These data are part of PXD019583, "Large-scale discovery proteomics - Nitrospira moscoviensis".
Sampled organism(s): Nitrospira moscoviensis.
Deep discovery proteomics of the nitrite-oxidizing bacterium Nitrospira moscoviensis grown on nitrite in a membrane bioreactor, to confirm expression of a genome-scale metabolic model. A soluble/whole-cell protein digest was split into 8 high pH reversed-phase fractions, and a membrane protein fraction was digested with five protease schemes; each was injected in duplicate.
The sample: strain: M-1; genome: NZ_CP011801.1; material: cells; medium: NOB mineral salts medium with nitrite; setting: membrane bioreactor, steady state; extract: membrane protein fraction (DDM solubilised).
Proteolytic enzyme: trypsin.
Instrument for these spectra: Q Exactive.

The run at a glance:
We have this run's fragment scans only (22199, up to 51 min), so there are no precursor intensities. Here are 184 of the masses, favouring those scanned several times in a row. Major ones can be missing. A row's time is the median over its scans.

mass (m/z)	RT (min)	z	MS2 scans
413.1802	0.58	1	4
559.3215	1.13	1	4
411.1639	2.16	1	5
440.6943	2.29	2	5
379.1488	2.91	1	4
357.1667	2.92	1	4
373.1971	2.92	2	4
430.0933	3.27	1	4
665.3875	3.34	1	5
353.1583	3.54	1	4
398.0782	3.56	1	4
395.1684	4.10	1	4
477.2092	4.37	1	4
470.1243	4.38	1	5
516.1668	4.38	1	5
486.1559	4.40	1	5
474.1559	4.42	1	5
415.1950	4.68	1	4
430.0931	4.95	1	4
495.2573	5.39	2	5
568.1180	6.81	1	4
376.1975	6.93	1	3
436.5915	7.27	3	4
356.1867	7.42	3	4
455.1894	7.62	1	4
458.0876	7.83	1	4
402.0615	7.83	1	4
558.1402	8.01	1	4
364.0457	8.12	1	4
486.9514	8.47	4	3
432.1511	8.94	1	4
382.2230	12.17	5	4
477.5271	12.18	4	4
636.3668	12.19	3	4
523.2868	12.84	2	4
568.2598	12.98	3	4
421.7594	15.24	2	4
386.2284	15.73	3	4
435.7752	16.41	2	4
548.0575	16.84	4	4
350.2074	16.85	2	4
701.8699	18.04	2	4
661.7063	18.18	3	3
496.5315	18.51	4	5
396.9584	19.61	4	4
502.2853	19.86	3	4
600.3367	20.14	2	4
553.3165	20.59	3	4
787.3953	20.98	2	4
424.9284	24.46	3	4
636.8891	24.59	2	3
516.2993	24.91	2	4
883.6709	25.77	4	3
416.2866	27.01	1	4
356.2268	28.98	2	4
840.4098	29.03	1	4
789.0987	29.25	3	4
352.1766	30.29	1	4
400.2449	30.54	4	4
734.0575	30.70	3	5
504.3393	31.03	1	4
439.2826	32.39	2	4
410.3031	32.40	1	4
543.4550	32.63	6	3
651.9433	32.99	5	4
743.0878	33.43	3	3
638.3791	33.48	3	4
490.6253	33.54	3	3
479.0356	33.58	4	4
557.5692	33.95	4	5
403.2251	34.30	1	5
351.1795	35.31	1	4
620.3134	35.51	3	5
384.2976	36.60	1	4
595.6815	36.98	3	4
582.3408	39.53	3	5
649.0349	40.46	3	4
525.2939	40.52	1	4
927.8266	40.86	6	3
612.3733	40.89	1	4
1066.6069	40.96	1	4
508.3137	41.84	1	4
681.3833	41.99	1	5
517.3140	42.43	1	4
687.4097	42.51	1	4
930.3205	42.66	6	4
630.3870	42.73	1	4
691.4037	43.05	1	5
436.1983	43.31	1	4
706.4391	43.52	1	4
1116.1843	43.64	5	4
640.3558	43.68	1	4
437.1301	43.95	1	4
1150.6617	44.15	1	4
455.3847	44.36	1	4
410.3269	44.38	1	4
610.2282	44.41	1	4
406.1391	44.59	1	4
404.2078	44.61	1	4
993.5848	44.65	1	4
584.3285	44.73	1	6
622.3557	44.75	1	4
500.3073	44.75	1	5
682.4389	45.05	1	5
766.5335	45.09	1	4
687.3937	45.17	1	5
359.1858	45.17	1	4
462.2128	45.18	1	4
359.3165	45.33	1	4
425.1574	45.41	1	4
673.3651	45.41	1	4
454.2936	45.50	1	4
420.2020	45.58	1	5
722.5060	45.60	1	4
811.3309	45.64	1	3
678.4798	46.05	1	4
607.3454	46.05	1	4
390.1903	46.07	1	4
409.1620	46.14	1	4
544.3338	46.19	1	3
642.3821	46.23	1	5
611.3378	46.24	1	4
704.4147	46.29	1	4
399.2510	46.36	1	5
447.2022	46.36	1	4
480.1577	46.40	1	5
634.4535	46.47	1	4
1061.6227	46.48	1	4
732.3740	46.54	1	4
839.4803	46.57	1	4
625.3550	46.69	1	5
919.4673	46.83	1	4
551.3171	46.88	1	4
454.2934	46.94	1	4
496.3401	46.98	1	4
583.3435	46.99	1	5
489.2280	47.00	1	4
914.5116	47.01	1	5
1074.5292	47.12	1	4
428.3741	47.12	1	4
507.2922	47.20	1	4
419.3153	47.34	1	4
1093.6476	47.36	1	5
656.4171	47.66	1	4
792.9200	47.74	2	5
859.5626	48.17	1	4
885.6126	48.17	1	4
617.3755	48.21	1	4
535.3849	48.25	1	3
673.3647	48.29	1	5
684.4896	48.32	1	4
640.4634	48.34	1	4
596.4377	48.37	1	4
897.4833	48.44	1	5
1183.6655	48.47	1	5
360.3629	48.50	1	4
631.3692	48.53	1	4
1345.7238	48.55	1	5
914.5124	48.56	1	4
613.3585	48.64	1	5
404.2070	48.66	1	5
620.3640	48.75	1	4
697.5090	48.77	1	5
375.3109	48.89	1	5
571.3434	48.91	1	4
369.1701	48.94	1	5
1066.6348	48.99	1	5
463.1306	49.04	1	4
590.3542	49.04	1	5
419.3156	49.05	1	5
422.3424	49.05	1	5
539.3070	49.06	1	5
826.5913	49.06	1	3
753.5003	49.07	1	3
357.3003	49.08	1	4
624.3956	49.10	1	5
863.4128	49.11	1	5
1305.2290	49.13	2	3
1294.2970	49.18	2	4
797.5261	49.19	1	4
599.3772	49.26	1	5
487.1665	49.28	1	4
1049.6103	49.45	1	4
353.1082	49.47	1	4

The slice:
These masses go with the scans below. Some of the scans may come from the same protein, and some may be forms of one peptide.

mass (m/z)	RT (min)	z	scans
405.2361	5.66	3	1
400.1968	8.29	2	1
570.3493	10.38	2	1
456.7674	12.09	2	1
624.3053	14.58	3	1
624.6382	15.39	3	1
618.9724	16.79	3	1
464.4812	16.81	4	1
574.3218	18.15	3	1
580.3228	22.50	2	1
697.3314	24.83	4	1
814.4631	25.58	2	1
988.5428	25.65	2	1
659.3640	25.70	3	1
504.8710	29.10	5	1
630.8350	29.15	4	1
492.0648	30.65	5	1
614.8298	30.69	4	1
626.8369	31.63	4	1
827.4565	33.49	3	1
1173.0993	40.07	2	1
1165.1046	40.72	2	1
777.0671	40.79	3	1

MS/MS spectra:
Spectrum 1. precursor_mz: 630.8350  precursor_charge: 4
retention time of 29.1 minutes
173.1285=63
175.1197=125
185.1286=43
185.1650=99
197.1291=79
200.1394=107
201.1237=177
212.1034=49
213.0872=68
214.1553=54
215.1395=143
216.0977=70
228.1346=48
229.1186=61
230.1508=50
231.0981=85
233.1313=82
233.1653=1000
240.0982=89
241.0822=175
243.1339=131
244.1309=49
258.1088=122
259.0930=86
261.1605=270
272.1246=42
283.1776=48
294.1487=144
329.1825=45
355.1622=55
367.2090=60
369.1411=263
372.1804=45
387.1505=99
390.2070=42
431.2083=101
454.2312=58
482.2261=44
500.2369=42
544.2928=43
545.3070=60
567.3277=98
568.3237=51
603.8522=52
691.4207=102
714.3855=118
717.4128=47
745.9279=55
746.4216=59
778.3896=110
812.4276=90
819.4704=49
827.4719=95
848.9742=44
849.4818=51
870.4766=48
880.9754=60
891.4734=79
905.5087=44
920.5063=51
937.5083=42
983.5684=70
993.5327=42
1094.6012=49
Possible sequences:
* FLEEQIEEAKKQGVLFSLHM[Oxidation]K: 90%
Source protein: Isocitrate dehydrogenase [NADP] (idh, A0A0K2G8E9)
Peak assignments:
233.1653	a2
261.1605	b2
369.1411	int EEQ-H2O
294.1487	y2
778.3896	y6
431.2083	y3
387.1505	int EEQ
567.3277	y5-CH4SO
891.4734	y7
983.5684	y9-CH4SO
880.9754	y15^2+
367.2090	y3-CH4SO
849.4818	y15-CH4SO^2+ M+1
230.1508	y2-CH4SO
372.1804	int LEE
329.1825	int EAK
848.9742	y15-CH4SO^2+
544.2928	y4
390.2070	b3
937.5083	y16^2+
500.2369	int LEEQ

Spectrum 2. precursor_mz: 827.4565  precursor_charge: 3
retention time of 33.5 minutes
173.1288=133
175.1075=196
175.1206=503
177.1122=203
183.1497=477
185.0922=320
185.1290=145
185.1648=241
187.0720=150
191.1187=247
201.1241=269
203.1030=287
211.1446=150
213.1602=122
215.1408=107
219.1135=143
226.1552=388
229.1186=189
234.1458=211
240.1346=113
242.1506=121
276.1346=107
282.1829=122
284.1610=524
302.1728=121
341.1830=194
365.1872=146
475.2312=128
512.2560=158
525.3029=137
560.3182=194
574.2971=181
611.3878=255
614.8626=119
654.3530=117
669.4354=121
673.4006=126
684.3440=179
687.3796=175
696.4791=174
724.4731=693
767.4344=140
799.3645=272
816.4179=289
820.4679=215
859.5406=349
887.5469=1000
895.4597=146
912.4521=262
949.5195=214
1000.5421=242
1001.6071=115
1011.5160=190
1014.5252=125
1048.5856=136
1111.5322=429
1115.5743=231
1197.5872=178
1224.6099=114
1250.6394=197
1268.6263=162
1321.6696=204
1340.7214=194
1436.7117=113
Possible sequences:
* TTVLKDKIALQAGEVIDATFMSK picked at isotope +1: 95%
Source protein: Isocitrate dehydrogenase [NADP] (idh, A0A0K2G8E9)
Peak assignments:
284.1610	b3-H2O
185.0922	b2-H2O
203.1030	b2
799.3645	y7
912.4521	y8
234.1458	y2
175.1075	a2
1011.5160	y9
684.3440	y6
1197.5872	y11
1268.6263	y12
512.2560	y4
365.1872	y3
302.1728	b3

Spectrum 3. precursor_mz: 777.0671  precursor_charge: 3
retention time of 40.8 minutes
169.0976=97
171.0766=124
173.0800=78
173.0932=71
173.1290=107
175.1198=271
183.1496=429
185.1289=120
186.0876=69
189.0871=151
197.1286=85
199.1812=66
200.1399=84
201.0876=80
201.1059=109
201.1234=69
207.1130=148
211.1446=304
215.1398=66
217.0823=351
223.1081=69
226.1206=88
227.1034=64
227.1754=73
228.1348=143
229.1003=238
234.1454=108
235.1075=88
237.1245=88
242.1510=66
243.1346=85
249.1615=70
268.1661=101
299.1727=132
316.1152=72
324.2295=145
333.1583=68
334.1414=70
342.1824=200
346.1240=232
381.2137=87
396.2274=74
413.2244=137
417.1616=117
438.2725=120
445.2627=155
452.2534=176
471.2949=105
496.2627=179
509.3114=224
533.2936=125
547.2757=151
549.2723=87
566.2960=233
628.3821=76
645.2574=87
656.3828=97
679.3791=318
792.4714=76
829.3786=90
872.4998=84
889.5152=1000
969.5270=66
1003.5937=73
Possible sequences:
* TDEAPMLATYSFLPIINAFSK: 99%
Source protein: Isocitrate dehydrogenase [NADP] (idh, A0A0K2G8E9)
Peak assignments:
889.5152	y8
217.0823	b2
679.3791	y6
566.2960	y5
346.1240	b3
509.3114	int PIINA
342.1824	int PML
452.2534	y4
445.2627	y8^2+
189.0871	a2
324.2295	int LPI
413.2244	int APML
299.1727	int INA
438.2725	int PIIN
417.1616	b4
234.1454	y2
471.2949	int FLPI
656.3828	int PIINAF
829.3786	b8
381.2137	y3
549.2723	y5-NH3
645.2574	b6
792.4714	y7
316.1152	int DEA
333.1583	int NAF

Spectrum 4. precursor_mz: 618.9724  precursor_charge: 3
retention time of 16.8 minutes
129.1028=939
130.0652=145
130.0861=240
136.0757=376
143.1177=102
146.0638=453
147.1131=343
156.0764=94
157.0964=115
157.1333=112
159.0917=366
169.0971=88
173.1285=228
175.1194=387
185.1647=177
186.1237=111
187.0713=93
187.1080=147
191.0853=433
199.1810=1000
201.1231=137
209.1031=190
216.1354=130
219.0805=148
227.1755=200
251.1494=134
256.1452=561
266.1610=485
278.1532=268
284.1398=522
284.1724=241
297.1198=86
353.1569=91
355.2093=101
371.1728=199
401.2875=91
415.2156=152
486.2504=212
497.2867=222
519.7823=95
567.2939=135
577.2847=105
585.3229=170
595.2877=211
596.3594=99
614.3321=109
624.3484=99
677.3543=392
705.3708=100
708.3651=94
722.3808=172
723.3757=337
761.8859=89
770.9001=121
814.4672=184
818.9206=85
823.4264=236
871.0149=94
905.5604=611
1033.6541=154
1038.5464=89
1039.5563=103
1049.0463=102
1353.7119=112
Possible sequences:
* MSPWSLDSKTHVAHMK: 99%
Source protein: Isocitrate dehydrogenase [NADP] (idh, A0A0K2G8E9)
Peak assignments:
129.1028	y1-H2O
191.0853	a2
677.3543	y12^2+
159.0917	W immonium
147.1131	y1
278.1532	y2
130.0861	y1-NH3
823.4264	y7
486.2504	y4
371.1728	int SPW
722.3808	y6
585.3229	y5
415.2156	y3
219.0805	b2
1353.7119	y12
1039.5563	y9 M+1
519.7823	y9^2+
761.8859	y13-NH3^2+
1038.5464	y9
818.9206	y14^2+

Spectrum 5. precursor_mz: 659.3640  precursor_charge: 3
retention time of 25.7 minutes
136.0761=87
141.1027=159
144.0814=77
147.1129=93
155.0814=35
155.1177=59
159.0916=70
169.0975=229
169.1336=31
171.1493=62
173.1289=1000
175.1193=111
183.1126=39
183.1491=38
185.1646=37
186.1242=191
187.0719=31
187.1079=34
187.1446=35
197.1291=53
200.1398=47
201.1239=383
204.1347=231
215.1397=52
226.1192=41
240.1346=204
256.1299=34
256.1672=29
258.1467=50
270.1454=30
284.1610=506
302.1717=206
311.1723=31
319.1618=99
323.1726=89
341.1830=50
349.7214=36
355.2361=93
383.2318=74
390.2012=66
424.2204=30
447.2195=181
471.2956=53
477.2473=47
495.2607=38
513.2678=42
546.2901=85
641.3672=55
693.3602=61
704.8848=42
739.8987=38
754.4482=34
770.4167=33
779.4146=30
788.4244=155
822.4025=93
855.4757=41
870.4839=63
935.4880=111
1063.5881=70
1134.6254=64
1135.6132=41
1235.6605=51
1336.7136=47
Possible sequences:
* SLTVPAATTAKIEFVGADGK: 99%
Source protein: Isocitrate dehydrogenase [NADP] (idh, A0A0K2G8E9)
Peak assignments:
173.1289	a2
284.1610	b3-H2O
201.1239	b2
204.1347	y2
169.0975	int PA
302.1717	b3
240.1346	int PAA
186.1242	y2-H2O
447.2195	y5
141.1027	int PA-CO
788.4244	y16^2+
935.4880	y9
319.1618	y3
147.1129	y1
822.4025	y8
546.2901	y6
383.2318	b4-H2O
1063.5881	y10
390.2012	y4
1134.6254	y11
693.3602	y7
197.1291	int VP
215.1397	int LT
1235.6605	y12
341.1830	int PAAT
1336.7136	y13
200.1398	int AK
513.2678	int PAATTA
183.1126	b2-H2O
739.8987	y15^2+
187.1446	int LT-CO
187.1079	y2-NH3
187.0719	int AD
169.1336	int VP-CO
779.4146	y16-H2O^2+

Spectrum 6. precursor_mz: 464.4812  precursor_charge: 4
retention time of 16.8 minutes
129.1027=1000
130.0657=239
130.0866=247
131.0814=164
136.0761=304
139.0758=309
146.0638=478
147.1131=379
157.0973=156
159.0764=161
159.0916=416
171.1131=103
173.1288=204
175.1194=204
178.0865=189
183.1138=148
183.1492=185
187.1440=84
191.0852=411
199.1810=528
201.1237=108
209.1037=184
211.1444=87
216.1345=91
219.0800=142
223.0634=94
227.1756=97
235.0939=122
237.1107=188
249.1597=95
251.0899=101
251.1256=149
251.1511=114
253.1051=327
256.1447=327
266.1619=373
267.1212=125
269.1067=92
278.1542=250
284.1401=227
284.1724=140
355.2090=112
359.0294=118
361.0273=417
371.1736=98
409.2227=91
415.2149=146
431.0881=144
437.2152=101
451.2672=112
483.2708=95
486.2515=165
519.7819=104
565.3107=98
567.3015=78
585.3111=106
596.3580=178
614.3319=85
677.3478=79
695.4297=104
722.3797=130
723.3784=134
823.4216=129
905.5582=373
Same neutral mass as scan 4, at another charge and at about the same time. Recurring here: scan 4's y2, y3, y4, y5, y6, y7, y9^2+ and y12^2+.
Possible sequences:
* MSPWSLDSKTHVAHMK: 99%
Source protein: Isocitrate dehydrogenase [NADP] (idh, A0A0K2G8E9)
Peak assignments:
129.1027	y1-H2O
159.0916	W immonium
191.0852	a2
147.1131	y1
139.0758	y3^3+
278.1542	y2
130.0866	y1-NH3
486.2515	y4
415.2149	y3
219.0800	b2
722.3797	y6
823.4216	y7
585.3111	y5
519.7819	y9^2+
371.1736	int SPW
409.2227	int THVA
677.3478	y12^2+

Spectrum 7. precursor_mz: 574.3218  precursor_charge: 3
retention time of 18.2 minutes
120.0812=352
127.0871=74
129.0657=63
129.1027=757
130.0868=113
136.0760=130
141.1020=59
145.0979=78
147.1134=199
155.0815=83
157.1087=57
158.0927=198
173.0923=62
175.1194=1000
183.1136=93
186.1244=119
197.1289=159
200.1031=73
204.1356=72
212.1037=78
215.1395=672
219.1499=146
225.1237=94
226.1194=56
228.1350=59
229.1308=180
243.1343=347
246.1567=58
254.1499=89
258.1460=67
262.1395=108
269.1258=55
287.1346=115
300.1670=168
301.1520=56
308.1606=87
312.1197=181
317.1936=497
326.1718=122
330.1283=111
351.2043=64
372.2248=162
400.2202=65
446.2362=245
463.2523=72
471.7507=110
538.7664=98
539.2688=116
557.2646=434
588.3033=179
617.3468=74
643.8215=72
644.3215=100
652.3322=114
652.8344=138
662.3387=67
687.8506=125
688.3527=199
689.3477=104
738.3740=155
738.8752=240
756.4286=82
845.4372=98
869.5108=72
Possible sequences:
* IEFVGADGKTTVLKDK: 60%
* another sequence or form: 40%
Source protein: Isocitrate dehydrogenase [NADP] (idh, A0A0K2G8E9), if the peptide is right
Peak assignments:
129.1027	y1-H2O
215.1395	a2
120.0812	F immonium
243.1343	b2
147.1134	y1
372.2248	y3-H2O
130.0868	y1-NH3
262.1395	y2
225.1237	b2-H2O

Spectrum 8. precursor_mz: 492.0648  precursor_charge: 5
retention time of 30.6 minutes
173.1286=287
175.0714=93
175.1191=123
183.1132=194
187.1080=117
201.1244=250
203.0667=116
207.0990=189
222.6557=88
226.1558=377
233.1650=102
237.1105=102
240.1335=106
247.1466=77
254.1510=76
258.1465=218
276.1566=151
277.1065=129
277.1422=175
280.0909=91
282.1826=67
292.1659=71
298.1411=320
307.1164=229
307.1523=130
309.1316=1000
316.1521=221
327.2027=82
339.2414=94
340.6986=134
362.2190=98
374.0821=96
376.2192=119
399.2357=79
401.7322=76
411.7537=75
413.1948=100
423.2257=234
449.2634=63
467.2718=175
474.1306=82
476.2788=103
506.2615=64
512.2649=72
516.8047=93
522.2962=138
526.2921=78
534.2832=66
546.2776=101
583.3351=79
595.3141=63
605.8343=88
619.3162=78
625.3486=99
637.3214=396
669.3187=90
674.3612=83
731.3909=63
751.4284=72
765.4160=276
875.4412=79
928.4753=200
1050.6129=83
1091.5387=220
Possible sequences:
* ISDPKIFGHAVTVYYKDVFEK: 99%
Source protein: Isocitrate dehydrogenase [NADP] (idh, A0A0K2G8E9)
Peak assignments:
637.3214	y5
298.1411	b3-H2O
173.1286	a2
765.4160	y6
201.1244	b2
423.2257	y3
316.1521	b3
1091.5387	y8
258.1465	y2-H2O
928.4753	y7
183.1132	b2-H2O
276.1566	y2
522.2962	y4
546.2776	y8^2+
413.1948	int FGHA
339.2414	int PKI
619.3162	y5-H2O
506.2615	int YKDV
731.3909	y12^2+

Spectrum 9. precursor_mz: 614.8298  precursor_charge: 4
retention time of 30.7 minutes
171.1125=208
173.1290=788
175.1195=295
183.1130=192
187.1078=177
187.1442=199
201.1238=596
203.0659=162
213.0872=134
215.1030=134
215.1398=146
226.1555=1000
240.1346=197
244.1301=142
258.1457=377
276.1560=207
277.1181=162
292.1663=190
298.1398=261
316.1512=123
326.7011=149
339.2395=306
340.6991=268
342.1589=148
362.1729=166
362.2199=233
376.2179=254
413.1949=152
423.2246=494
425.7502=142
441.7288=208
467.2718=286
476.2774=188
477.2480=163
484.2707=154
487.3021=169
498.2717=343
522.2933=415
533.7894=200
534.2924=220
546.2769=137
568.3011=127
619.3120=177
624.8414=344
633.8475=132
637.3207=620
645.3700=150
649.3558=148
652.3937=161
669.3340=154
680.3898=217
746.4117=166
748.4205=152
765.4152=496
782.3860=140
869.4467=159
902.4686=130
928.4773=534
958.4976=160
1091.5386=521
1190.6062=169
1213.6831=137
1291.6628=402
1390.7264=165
Same neutral mass as scan 8, at another charge and at about the same time. Recurring here: that scan's y2, y3, y4, y5, y6, y7, y8 and y8^2+.
Possible sequences:
* ISDPKIFGHAVTVYYKDVFEK: 99%
Source protein: Isocitrate dehydrogenase [NADP] (idh, A0A0K2G8E9)
Peak assignments:
226.1555	int PK
173.1290	a2
637.3207	y5
201.1238	b2
928.4773	y7
1091.5386	y8
765.4152	y6
423.2246	y3
522.2933	y4
1291.6628	y10
258.1457	y2-H2O
624.8414	b12-H2O^2+
498.2717	b9^2+
339.2395	int PKI
298.1398	b3-H2O
534.2924	b10^2+ M+1
680.3898	int PKIFGH
171.1125	int AV
276.1560	y2
533.7894	b10^2+
183.1130	b2-H2O
292.1663	int YK
187.1078	int DV-CO
619.3120	y5-H2O
1190.6062	y9
362.1729	int DVF
1390.7264	y11
203.0659	int SD
277.1181	int FE
958.4976	y16^2+
413.1949	int FGHA
342.1589	int FGH
244.1301	int KD
546.2769	y8^2+
215.1030	int DV
213.0872	int DP
633.8475	b12^2+
316.1512	b3

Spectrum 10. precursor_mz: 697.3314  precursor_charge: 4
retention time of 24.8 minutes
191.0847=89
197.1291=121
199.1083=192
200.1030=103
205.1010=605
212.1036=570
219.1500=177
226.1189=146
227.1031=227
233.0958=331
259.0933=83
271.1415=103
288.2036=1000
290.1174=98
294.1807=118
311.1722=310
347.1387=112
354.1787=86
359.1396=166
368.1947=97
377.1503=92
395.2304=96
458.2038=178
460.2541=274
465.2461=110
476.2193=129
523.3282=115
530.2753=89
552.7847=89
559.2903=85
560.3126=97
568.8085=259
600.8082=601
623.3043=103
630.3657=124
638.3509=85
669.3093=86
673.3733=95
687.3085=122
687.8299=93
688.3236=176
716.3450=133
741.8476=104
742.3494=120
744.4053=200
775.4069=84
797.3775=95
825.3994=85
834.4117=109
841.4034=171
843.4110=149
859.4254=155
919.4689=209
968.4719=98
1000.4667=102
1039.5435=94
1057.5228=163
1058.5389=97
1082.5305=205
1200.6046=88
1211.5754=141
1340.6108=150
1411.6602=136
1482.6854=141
Possible sequences:
* TMGSVPNVGLM[Oxidation]AQAAEEYGSHDKTFK picked at isotope +2: 90%
* TMGSVPNVGLM[Oxidation]AQ[Deamidated]AAEEYGSHDKTFK picked at isotope +1: 10%
The 1 Da shift has two readings: isotope or deamidation.
Source protein: Isocitrate dehydrogenase [NADP] (idh, A0A0K2G8E9)
Peak assignments (first sequence):
205.1010	a2
233.0958	b2
311.1722	int VPN
919.4689	y8
1082.5305	y9
458.2038	b5-H2O
841.4034	y15^2+
359.1396	b4-H2O
1340.6108	y11
843.4110	b9
1211.5754	y10
1482.6854	y13
1411.6602	y12
476.2193	b5
687.3085	b7
742.3494	y13^2+ M+1
294.1807	y2
523.3282	y4
347.1387	int M[Oxidation]AQ
741.8476	y13^2+
271.1415	int NVG
290.1174	b3
368.1947	int PNVG
395.2304	y3
797.3775	b23^3+
377.1503	b4
669.3093	b7-H2O
638.3509	y5
825.3994	b9-H2O
775.4069	y6

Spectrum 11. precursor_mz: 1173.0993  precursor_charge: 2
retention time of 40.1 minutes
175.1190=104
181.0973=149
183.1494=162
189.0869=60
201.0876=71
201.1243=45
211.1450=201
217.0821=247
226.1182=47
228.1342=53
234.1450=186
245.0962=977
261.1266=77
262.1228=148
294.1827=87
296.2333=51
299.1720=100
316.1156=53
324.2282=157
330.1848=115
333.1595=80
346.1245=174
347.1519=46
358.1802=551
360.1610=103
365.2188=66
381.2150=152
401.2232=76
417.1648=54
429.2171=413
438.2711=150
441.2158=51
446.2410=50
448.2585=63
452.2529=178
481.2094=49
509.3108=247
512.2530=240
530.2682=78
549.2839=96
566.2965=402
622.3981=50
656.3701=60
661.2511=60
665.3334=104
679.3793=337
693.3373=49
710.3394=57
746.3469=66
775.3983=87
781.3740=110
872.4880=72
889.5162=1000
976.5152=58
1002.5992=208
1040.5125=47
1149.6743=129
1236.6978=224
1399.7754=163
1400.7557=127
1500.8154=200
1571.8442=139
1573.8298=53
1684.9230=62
Against scan 3, this peptide measures about 16.00 Da heavier. The peaks in common include that scan's b3, b4, y2, y3, y4, y5, y6 and y8. Shifted by that mass: that scan's b6 to 661.2511.
Possible sequences:
* TDEAPM[Oxidation]LATYSFLPIINAFSK: 99%
Source protein: Isocitrate dehydrogenase [NADP] (idh, A0A0K2G8E9)
Peak assignments:
889.5162	y8
245.0962	int PM[Oxidation]
358.1802	int PM[Oxidation]L
429.2171	int APM[Oxidation]L
566.2965	y5
679.3793	y6
217.0821	b2
509.3108	int PIINA
1236.6978	y11
1002.5992	y9
211.1450	int LP
1500.8154	y13
234.1450	y2
452.2529	y4
346.1245	b3
1399.7754	y12
183.1494	int LP-CO
324.2282	int LPI
381.2150	y3
438.2711	int PIIN
1571.8442	y14
1149.6743	y10
781.3740	b8-CH4SO
299.1720	int INA
333.1595	int NAF
530.2682	int PM[Oxidation]LAT
261.1266	int M[Oxidation]L
872.4880	y8-NH3
201.0876	int EA
1684.9230	y15
661.2511	b6
189.0869	a2
710.3394	b7-CH4SO
417.1648	b4
316.1156	int DEA
228.1342	int IN
446.2410	int INAF

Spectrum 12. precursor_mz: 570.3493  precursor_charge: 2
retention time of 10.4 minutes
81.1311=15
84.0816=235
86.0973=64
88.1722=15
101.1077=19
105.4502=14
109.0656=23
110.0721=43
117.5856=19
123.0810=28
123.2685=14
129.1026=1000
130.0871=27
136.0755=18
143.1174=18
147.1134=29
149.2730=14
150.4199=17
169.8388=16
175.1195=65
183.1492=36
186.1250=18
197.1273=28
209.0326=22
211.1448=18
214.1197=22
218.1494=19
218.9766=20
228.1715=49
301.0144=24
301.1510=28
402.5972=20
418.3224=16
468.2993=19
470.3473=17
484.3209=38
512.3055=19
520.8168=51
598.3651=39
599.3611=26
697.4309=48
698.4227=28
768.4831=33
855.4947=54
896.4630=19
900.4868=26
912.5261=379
Possible sequences:
* VKGSAVNPVLR: 99%
Source protein: Isocitrate dehydrogenase [NADP] (idh, A0A0K2G8E9)
Peak assignments:
912.5261	y9
84.0816	K-NH3 immonium
175.1195	y1
86.0973	L/I immonium
855.4947	y8
520.8168	y10^2+
228.1715	b2
697.4309	y6
598.3651	y5
484.3209	y4
768.4831	y7
101.1077	K immonium
512.3055	y10-NH3^2+
211.1448	b2-NH3

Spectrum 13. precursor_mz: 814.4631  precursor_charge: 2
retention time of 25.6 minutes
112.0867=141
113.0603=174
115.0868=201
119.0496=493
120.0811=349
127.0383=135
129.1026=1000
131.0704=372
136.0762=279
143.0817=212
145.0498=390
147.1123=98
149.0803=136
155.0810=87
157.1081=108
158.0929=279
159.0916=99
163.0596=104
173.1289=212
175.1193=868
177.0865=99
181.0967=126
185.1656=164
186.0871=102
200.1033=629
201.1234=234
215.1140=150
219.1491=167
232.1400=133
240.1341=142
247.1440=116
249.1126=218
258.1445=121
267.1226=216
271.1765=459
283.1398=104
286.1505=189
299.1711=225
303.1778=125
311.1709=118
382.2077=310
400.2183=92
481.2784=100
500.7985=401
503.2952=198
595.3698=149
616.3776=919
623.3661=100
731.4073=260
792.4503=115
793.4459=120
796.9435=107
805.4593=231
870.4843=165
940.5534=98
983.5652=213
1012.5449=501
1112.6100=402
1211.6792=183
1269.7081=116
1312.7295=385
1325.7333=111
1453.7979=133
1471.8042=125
Possible sequences:
* AAGVTVELRDISLAGR: 99%
Source protein: Isocitrate dehydrogenase [NADP] (idh, A0A0K2G8E9)
Peak assignments:
616.3776	y6
175.1193	y1
200.1033	b3
1012.5449	b10
271.1765	a4
1112.6100	y10-NH3
500.7985	y9^2+
1312.7295	y12-NH3
382.2077	b5-H2O
158.0929	y1-NH3
731.4073	y7
201.1234	int VT
805.4593	precursor-H2O^2+
299.1711	b4
983.5652	y9-NH3
143.0817	b2
173.1289	int VT-CO
115.0868	a2
503.2952	y5
286.1505	y3-NH3
1211.6792	y11-NH3
870.4843	y8-NH3
215.1140	y2-NH3
240.1341	int GVT-H2O
112.0867	R-NH3 immonium
232.1400	y2
1453.7979	b15
303.1778	y3
258.1445	int GVT
1325.7333	b13
157.1081	y1-H2O
481.2784	b6-H2O
400.2183	b5

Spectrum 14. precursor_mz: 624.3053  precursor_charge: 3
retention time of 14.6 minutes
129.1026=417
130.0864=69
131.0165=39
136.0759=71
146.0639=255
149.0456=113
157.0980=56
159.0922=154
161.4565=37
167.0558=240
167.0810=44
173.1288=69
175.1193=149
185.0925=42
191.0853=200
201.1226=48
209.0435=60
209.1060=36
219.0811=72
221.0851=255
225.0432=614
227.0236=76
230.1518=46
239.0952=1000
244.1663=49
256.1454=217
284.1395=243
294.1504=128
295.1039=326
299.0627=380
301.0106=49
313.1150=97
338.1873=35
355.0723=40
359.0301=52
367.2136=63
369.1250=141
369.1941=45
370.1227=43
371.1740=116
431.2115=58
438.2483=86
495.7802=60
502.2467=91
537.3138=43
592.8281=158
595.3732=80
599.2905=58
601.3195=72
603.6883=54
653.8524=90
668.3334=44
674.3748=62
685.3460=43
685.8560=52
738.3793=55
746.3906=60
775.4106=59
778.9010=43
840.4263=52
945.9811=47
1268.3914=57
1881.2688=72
Against scan 6, the neutral mass is about 16.00 Da heavier. The peaks in common include scan 6's b2. Moved by the same mass: scan 6's y2 to 294.1504, y3 to 431.2115, y4 to 502.2467, y5 to 601.3195, y6 to 738.3793.
Possible sequences:
* MSPWSLDSKTHVAHM[Oxidation]K: 90%
Source protein: Isocitrate dehydrogenase [NADP] (idh, A0A0K2G8E9)
Peak assignments:
129.1026	y1-H2O
191.0853	a2
159.0922	W immonium
294.1504	y2
502.2467	y4
438.2483	y4-CH4SO
219.0811	b2
601.3195	y5
130.0864	y1-NH3
367.2136	y3-CH4SO
674.3748	y6-CH4SO
431.2115	y3
738.3793	y6
230.1518	y2-CH4SO
685.3460	y12^2+

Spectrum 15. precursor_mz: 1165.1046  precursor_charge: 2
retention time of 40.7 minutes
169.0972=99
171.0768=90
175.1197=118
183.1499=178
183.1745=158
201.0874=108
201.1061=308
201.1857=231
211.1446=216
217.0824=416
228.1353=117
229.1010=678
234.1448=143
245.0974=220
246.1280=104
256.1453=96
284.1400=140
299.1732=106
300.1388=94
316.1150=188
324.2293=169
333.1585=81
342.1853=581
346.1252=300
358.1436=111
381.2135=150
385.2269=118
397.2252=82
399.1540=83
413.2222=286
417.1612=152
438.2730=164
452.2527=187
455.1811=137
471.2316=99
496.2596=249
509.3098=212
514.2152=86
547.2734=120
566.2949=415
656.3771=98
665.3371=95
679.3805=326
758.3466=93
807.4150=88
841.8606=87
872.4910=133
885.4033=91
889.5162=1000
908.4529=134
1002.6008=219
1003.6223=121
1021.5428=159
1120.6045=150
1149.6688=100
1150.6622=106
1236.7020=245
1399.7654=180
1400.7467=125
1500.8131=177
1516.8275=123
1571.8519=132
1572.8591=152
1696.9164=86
The same neutral mass as scan 3, in a different charge state and at about the same time. The peaks in common include scan 3's b3, b4, y2, y3, y4, y5, y6 and y8.
Possible sequences:
* TDEAPMLATYSFLPIINAFSK: 90%
Source protein: Isocitrate dehydrogenase [NADP] (idh, A0A0K2G8E9)
Peak assignments:
889.5162	y8
342.1853	int PML
217.0824	b2
566.2949	y5
679.3805	y6
346.1252	b3
413.2222	int APML
1236.7020	y11
1002.6008	y9
509.3098	int PIINA
316.1150	int DEA
452.2527	y4
1399.7654	y12
1500.8131	y13
324.2293	int LPI
438.2730	int PIIN
1572.8591	y14 M+1
417.1612	b4
381.2135	y3
234.1448	y2
872.4910	y8-NH3
1571.8519	y14
299.1732	int INA
1150.6622	y10 M+1
1149.6688	y10
656.3771	int PIINAF
300.1388	int APM
758.3466	b7
514.2152	b5
399.1540	b4-H2O
333.1585	int NAF

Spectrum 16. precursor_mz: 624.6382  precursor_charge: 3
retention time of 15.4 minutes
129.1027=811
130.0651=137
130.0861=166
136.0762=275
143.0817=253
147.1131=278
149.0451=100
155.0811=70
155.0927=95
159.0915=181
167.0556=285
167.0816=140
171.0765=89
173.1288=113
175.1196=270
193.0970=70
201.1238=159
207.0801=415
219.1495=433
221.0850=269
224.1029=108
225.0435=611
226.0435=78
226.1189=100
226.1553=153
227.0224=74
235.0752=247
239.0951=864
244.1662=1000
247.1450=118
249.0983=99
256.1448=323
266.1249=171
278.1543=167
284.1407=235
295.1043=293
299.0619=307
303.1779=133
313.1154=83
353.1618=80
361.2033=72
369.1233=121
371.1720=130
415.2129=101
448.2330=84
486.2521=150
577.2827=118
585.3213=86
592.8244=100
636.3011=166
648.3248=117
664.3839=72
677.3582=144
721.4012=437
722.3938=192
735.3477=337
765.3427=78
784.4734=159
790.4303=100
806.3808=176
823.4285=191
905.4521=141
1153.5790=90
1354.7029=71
Possible sequences:
* M[Oxidation]SPWSLDSKTHVAHMK picked at isotope +1: 99%
Source protein: Isocitrate dehydrogenase [NADP] (idh, A0A0K2G8E9)
Peak assignments:
129.1027	y1-H2O
207.0801	a2
147.1131	y1
235.0752	b2
823.4285	y7
159.0915	W immonium
278.1543	y2
130.0861	y1-NH3
486.2521	y4
677.3582	y12^2+
415.2129	y3
1153.5790	y10
171.0765	b2-CH4SO
585.3213	y5

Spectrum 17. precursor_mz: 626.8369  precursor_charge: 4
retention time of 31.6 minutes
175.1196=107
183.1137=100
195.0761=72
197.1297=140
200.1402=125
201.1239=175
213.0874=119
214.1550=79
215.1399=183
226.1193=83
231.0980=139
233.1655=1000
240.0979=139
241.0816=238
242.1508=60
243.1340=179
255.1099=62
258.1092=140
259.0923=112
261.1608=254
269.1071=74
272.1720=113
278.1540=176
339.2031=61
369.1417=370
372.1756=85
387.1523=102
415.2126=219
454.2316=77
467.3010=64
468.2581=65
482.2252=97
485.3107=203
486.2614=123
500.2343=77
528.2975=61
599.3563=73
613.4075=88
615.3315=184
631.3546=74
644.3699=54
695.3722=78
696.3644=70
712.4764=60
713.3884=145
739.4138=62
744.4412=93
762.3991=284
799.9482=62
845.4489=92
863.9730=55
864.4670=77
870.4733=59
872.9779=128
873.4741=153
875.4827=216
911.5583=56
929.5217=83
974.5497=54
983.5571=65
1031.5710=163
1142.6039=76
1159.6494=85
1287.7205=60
Relative to scan 1, this peptide measures about 15.99 Da lighter. Shared peaks include scan 1's b2. Moved by the same mass: scan 1's y2 to 278.1540, y3 to 415.2126, y4 to 528.2975, y6 to 762.3991, y7 to 875.4827.
Possible sequences:
* FLEEQIEEAKKQGVLFSLHMK: 99%
Source protein: Isocitrate dehydrogenase [NADP] (idh, A0A0K2G8E9)
Peak assignments:
233.1655	a2
369.1417	int EEQ-H2O
762.3991	y6
261.1608	b2
241.0816	int EE-H2O
415.2126	y3
875.4827	y7
615.3315	y5
215.1399	int LE-CO
243.1340	int LE
278.1540	y2
201.1239	int SL
1031.5710	y9
873.4741	y15^2+ M+1
258.1092	int EQ
240.0979	int EQ-H2O
231.0980	int EE-CO
872.9779	y15^2+
200.1402	int AK
259.0923	int EE
387.1523	int EEQ
183.1137	int SL-H2O
372.1756	int LEE
929.5217	y16^2+
214.1550	int QI-CO
864.4670	y15-NH3^2+
500.2343	int LEEQ
1142.6039	y10-NH3
269.1071	int HM
799.9482	y14-NH3^2+
528.2975	y4
1287.7205	y11
242.1508	int QI
863.9730	y15-H2O^2+
644.3699	y11^2+
974.5497	y8

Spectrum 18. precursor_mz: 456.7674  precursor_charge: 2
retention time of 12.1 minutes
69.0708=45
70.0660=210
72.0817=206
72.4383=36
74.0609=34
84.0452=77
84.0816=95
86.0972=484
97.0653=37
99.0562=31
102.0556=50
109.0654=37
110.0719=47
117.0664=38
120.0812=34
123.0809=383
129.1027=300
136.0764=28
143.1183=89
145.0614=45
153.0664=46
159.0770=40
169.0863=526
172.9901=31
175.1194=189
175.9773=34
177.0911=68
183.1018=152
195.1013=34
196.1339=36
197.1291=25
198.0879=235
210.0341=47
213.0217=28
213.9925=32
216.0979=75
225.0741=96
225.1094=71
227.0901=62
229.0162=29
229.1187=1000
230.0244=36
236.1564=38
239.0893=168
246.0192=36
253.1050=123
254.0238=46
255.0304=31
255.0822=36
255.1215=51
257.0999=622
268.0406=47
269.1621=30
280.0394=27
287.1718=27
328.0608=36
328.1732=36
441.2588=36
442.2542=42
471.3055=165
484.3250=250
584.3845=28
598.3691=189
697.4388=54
Against scan 12, this peptide measures about 227.16 Da lighter. The peaks in common include scan 12's y1, y4, y5 and y6.
Possible sequences:
* GSAVNPVLR: 99%
Source protein: Isocitrate dehydrogenase [NADP] (idh, A0A0K2G8E9)
Peak assignments:
86.0972	L/I immonium
484.3250	y4
198.0879	b3-H2O
70.0660	P immonium
72.0817	V immonium
175.1194	y1
598.3691	y5
216.0979	b3
697.4388	y6
145.0614	b2
117.0664	a2

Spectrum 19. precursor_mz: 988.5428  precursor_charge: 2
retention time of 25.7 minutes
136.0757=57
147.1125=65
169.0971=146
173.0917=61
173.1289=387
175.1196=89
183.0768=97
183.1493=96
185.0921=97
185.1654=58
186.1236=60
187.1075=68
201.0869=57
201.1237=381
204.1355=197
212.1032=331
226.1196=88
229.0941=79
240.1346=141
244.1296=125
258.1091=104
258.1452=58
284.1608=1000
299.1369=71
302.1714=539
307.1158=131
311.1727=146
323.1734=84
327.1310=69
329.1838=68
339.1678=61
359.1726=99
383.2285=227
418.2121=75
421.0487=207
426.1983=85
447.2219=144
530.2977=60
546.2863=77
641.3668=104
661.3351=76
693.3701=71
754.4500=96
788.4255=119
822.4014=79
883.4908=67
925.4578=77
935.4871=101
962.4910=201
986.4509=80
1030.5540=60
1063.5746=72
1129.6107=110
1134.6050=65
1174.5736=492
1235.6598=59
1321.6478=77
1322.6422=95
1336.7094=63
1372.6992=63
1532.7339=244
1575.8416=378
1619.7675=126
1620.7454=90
Same neutral mass as scan 5, in a different charge state and at about the same time. The peaks in common include scan 5's y7, y8, y9, y10, y11, y12, y13 and y16^2+.
Possible sequences:
* SLTVPAATTAKIEFVGADGK: 99%
Source protein: Isocitrate dehydrogenase [NADP] (idh, A0A0K2G8E9)
Peak assignments:
284.1608	b3-H2O
302.1714	b3
173.1289	a2
201.1237	b2
1575.8416	y16
383.2285	b4-H2O
204.1355	y2
169.0971	int PA
447.2219	y5
240.1346	int PAA
244.1296	int AAT
788.4255	y16^2+
935.4871	y9
226.1196	int AAT-H2O
822.4014	y8
546.2863	y6
1063.5746	y10
693.3701	y7
187.1075	y2-NH3
147.1125	y1
1134.6050	y11
1336.7094	y13
173.0917	int AT
186.1236	y2-H2O
1235.6598	y12

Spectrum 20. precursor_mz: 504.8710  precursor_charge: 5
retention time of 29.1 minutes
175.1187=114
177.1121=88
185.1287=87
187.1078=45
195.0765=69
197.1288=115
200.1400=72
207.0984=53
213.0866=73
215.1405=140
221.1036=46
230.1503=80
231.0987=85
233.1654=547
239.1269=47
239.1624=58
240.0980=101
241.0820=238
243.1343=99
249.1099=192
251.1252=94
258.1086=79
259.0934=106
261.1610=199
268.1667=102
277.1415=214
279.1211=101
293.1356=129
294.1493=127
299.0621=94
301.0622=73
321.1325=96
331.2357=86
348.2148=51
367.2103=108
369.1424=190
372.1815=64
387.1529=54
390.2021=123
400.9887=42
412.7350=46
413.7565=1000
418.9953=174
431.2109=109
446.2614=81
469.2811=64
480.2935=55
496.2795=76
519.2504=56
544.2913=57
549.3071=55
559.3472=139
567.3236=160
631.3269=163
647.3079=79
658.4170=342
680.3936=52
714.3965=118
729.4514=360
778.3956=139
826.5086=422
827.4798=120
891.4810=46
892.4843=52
Same neutral mass as scan 1, at another charge and at about the same time. Shared peaks include that scan's b2, b3, y2, y3, y4, y6 and y7.
Possible sequences:
* FLEEQIEEAKKQGVLFSLHM[Oxidation]K: 99%
Source protein: Isocitrate dehydrogenase [NADP] (idh, A0A0K2G8E9)
Peak assignments:
233.1654	a2
261.1610	b2
631.3269	y5
778.3956	y6
294.1493	y2
390.2021	b3
827.4798	y7-CH4SO
714.3965	y6-CH4SO
431.2109	y3
367.2103	y3-CH4SO
230.1503	y2-CH4SO
647.3079	b5
544.2913	y4
519.2504	b4
480.2935	y4-CH4SO
892.4843	y7 M+1
891.4810	y7
Another precursor seems to contribute: ALPAVLDALK/2 at m/z 505.82, with b2 185.1287, y3 331.2357, y4 446.2614, y5 559.3472, y6 658.4170, y7 729.4514, y8 826.5086

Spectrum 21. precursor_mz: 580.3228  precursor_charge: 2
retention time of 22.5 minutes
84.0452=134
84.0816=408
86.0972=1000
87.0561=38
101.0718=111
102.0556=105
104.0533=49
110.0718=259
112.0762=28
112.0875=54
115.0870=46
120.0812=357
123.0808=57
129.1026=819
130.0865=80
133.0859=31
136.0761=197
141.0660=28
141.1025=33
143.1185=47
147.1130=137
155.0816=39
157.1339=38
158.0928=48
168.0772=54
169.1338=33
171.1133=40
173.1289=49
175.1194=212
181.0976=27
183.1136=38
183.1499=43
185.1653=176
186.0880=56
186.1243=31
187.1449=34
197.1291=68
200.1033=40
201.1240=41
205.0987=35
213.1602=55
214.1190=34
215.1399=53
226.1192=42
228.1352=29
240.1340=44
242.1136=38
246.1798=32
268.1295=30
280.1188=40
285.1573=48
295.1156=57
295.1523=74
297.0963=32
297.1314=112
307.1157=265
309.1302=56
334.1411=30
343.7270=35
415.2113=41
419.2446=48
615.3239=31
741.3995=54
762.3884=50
Compared with scan 17, the neutral mass is about 1344.69 Da lighter. The peaks in common include scan 17's y3, y5 and y6.
Possible sequences:
* QGVLFSLHMK: 98%
Source protein: Isocitrate dehydrogenase [NADP] (idh, A0A0K2G8E9)
Peak assignments:
86.0972	L/I immonium
129.1026	y1-H2O
84.0816	K-NH3 immonium
120.0812	F immonium
110.0718	H immonium
147.1130	y1
84.0452	Q-NH3 immonium
101.0718	a1
130.0865	y1-NH3
186.0880	b2
168.0772	b2-H2O
762.3884	y6
104.0533	M immonium
158.0928	a2
285.1573	b3
415.2113	y3
615.3239	y5
268.1295	b3-NH3

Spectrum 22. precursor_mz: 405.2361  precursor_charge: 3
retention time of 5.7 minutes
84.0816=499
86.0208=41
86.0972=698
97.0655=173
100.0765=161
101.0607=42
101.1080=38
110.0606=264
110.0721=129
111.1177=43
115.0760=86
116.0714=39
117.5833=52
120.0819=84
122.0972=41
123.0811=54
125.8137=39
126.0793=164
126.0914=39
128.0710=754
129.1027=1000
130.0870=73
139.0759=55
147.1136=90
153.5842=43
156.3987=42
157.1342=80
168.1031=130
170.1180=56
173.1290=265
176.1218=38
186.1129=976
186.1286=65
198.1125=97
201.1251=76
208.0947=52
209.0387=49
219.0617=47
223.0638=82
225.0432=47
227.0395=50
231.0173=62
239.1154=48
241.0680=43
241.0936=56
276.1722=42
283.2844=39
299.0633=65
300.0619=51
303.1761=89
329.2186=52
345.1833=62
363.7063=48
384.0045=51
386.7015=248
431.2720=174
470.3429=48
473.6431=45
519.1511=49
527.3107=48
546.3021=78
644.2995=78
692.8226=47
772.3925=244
Possible sequences:
* IKSLPEDQRK: 99%
Source protein: Isocitrate dehydrogenase [NADP] (idh, A0A0K2G8E9)
Peak assignments:
129.1027	y1-H2O
86.0972	L/I immonium
84.0816	K-NH3 immonium
386.7015	y6^2+
772.3925	y6
431.2720	y3
147.1136	y1
546.3021	y4
130.0870	y1-NH3
329.2186	b3
101.1080	K immonium

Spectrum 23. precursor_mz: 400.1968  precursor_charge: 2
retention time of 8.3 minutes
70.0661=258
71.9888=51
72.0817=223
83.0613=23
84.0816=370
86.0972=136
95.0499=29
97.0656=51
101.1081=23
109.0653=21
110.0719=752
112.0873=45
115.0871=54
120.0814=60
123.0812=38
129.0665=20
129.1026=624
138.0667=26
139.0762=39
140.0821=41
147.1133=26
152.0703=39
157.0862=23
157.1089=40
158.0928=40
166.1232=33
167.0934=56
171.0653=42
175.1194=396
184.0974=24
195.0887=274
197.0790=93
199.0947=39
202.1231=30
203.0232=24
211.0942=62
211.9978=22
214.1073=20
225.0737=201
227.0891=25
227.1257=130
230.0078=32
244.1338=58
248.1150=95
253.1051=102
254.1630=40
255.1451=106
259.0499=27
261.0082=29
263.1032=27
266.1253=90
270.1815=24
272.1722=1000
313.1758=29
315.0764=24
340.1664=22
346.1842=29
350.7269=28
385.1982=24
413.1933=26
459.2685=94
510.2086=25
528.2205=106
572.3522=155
Possible sequences:
* HGAFDPR: 98%
Source protein: Isocitrate dehydrogenase [NADP] (idh, A0A0K2G8E9)
Peak assignments:
272.1722	y2
110.0719	H immonium
175.1194	y1
195.0887	b2
70.0661	P immonium
528.2205	b5
255.1451	y2-NH3
248.1150	b3-H2O
266.1253	b3
120.0814	F immonium
167.0934	a2
112.0873	R-NH3 immonium
254.1630	y2-H2O
157.1089	y1-H2O
158.0928	y1-NH3
263.1032	int FD
413.1933	b4
510.2086	b5-H2O
385.1982	a4
129.0665	int GA

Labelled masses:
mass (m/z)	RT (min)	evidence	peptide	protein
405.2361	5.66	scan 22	IKSLPEDQRK	idh
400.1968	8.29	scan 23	HGAFDPR	idh
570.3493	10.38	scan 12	VKGSAVNPVLR	idh
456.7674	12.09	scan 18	GSAVNPVLR	idh
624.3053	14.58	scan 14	MSPWSLDSKTHVAHM[Oxidation]K	idh
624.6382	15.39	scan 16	M[Oxidation]SPWSLDSKTHVAHMK picked at isotope +1	idh
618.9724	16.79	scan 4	MSPWSLDSKTHVAHMK	idh
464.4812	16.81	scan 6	MSPWSLDSKTHVAHMK	idh
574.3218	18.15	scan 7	IEFVGADGKTTVLKDK (uncertain)	idh, if the peptide is right
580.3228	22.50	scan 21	QGVLFSLHMK	idh
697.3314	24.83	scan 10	TMGSVPNVGLM[Oxidation]AQAAEEYGSHDKTFK picked at isotope +2	idh
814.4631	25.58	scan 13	AAGVTVELRDISLAGR	idh
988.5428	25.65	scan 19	SLTVPAATTAKIEFVGADGK	idh
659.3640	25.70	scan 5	SLTVPAATTAKIEFVGADGK	idh
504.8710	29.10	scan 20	FLEEQIEEAKKQGVLFSLHM[Oxidation]K	idh
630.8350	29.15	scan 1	FLEEQIEEAKKQGVLFSLHM[Oxidation]K	idh
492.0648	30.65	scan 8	ISDPKIFGHAVTVYYKDVFEK	idh
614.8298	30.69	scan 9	ISDPKIFGHAVTVYYKDVFEK	idh
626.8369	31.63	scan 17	FLEEQIEEAKKQGVLFSLHMK	idh
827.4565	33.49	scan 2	TTVLKDKIALQAGEVIDATFMSK picked at isotope +1	idh
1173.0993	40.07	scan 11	TDEAPM[Oxidation]LATYSFLPIINAFSK	idh
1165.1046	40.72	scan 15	TDEAPMLATYSFLPIINAFSK	idh
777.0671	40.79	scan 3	TDEAPMLATYSFLPIINAFSK	idh

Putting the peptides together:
- Scans 1, 2, 3, 4, 5, 6, 8, 9, 10, 11, 12, 13, 14, 15, 16, 17, 18, 19, 20, 21, 22 and 23: 13 peptides of Isocitrate dehydrogenase [NADP] (idh, A0A0K2G8E9). These scans cover residues 12-48, 130-140, 163-178, 188-230, 236-256, 262-282, 305-314 and 397-429 of its 743 residues. Scan 7 may belong here too.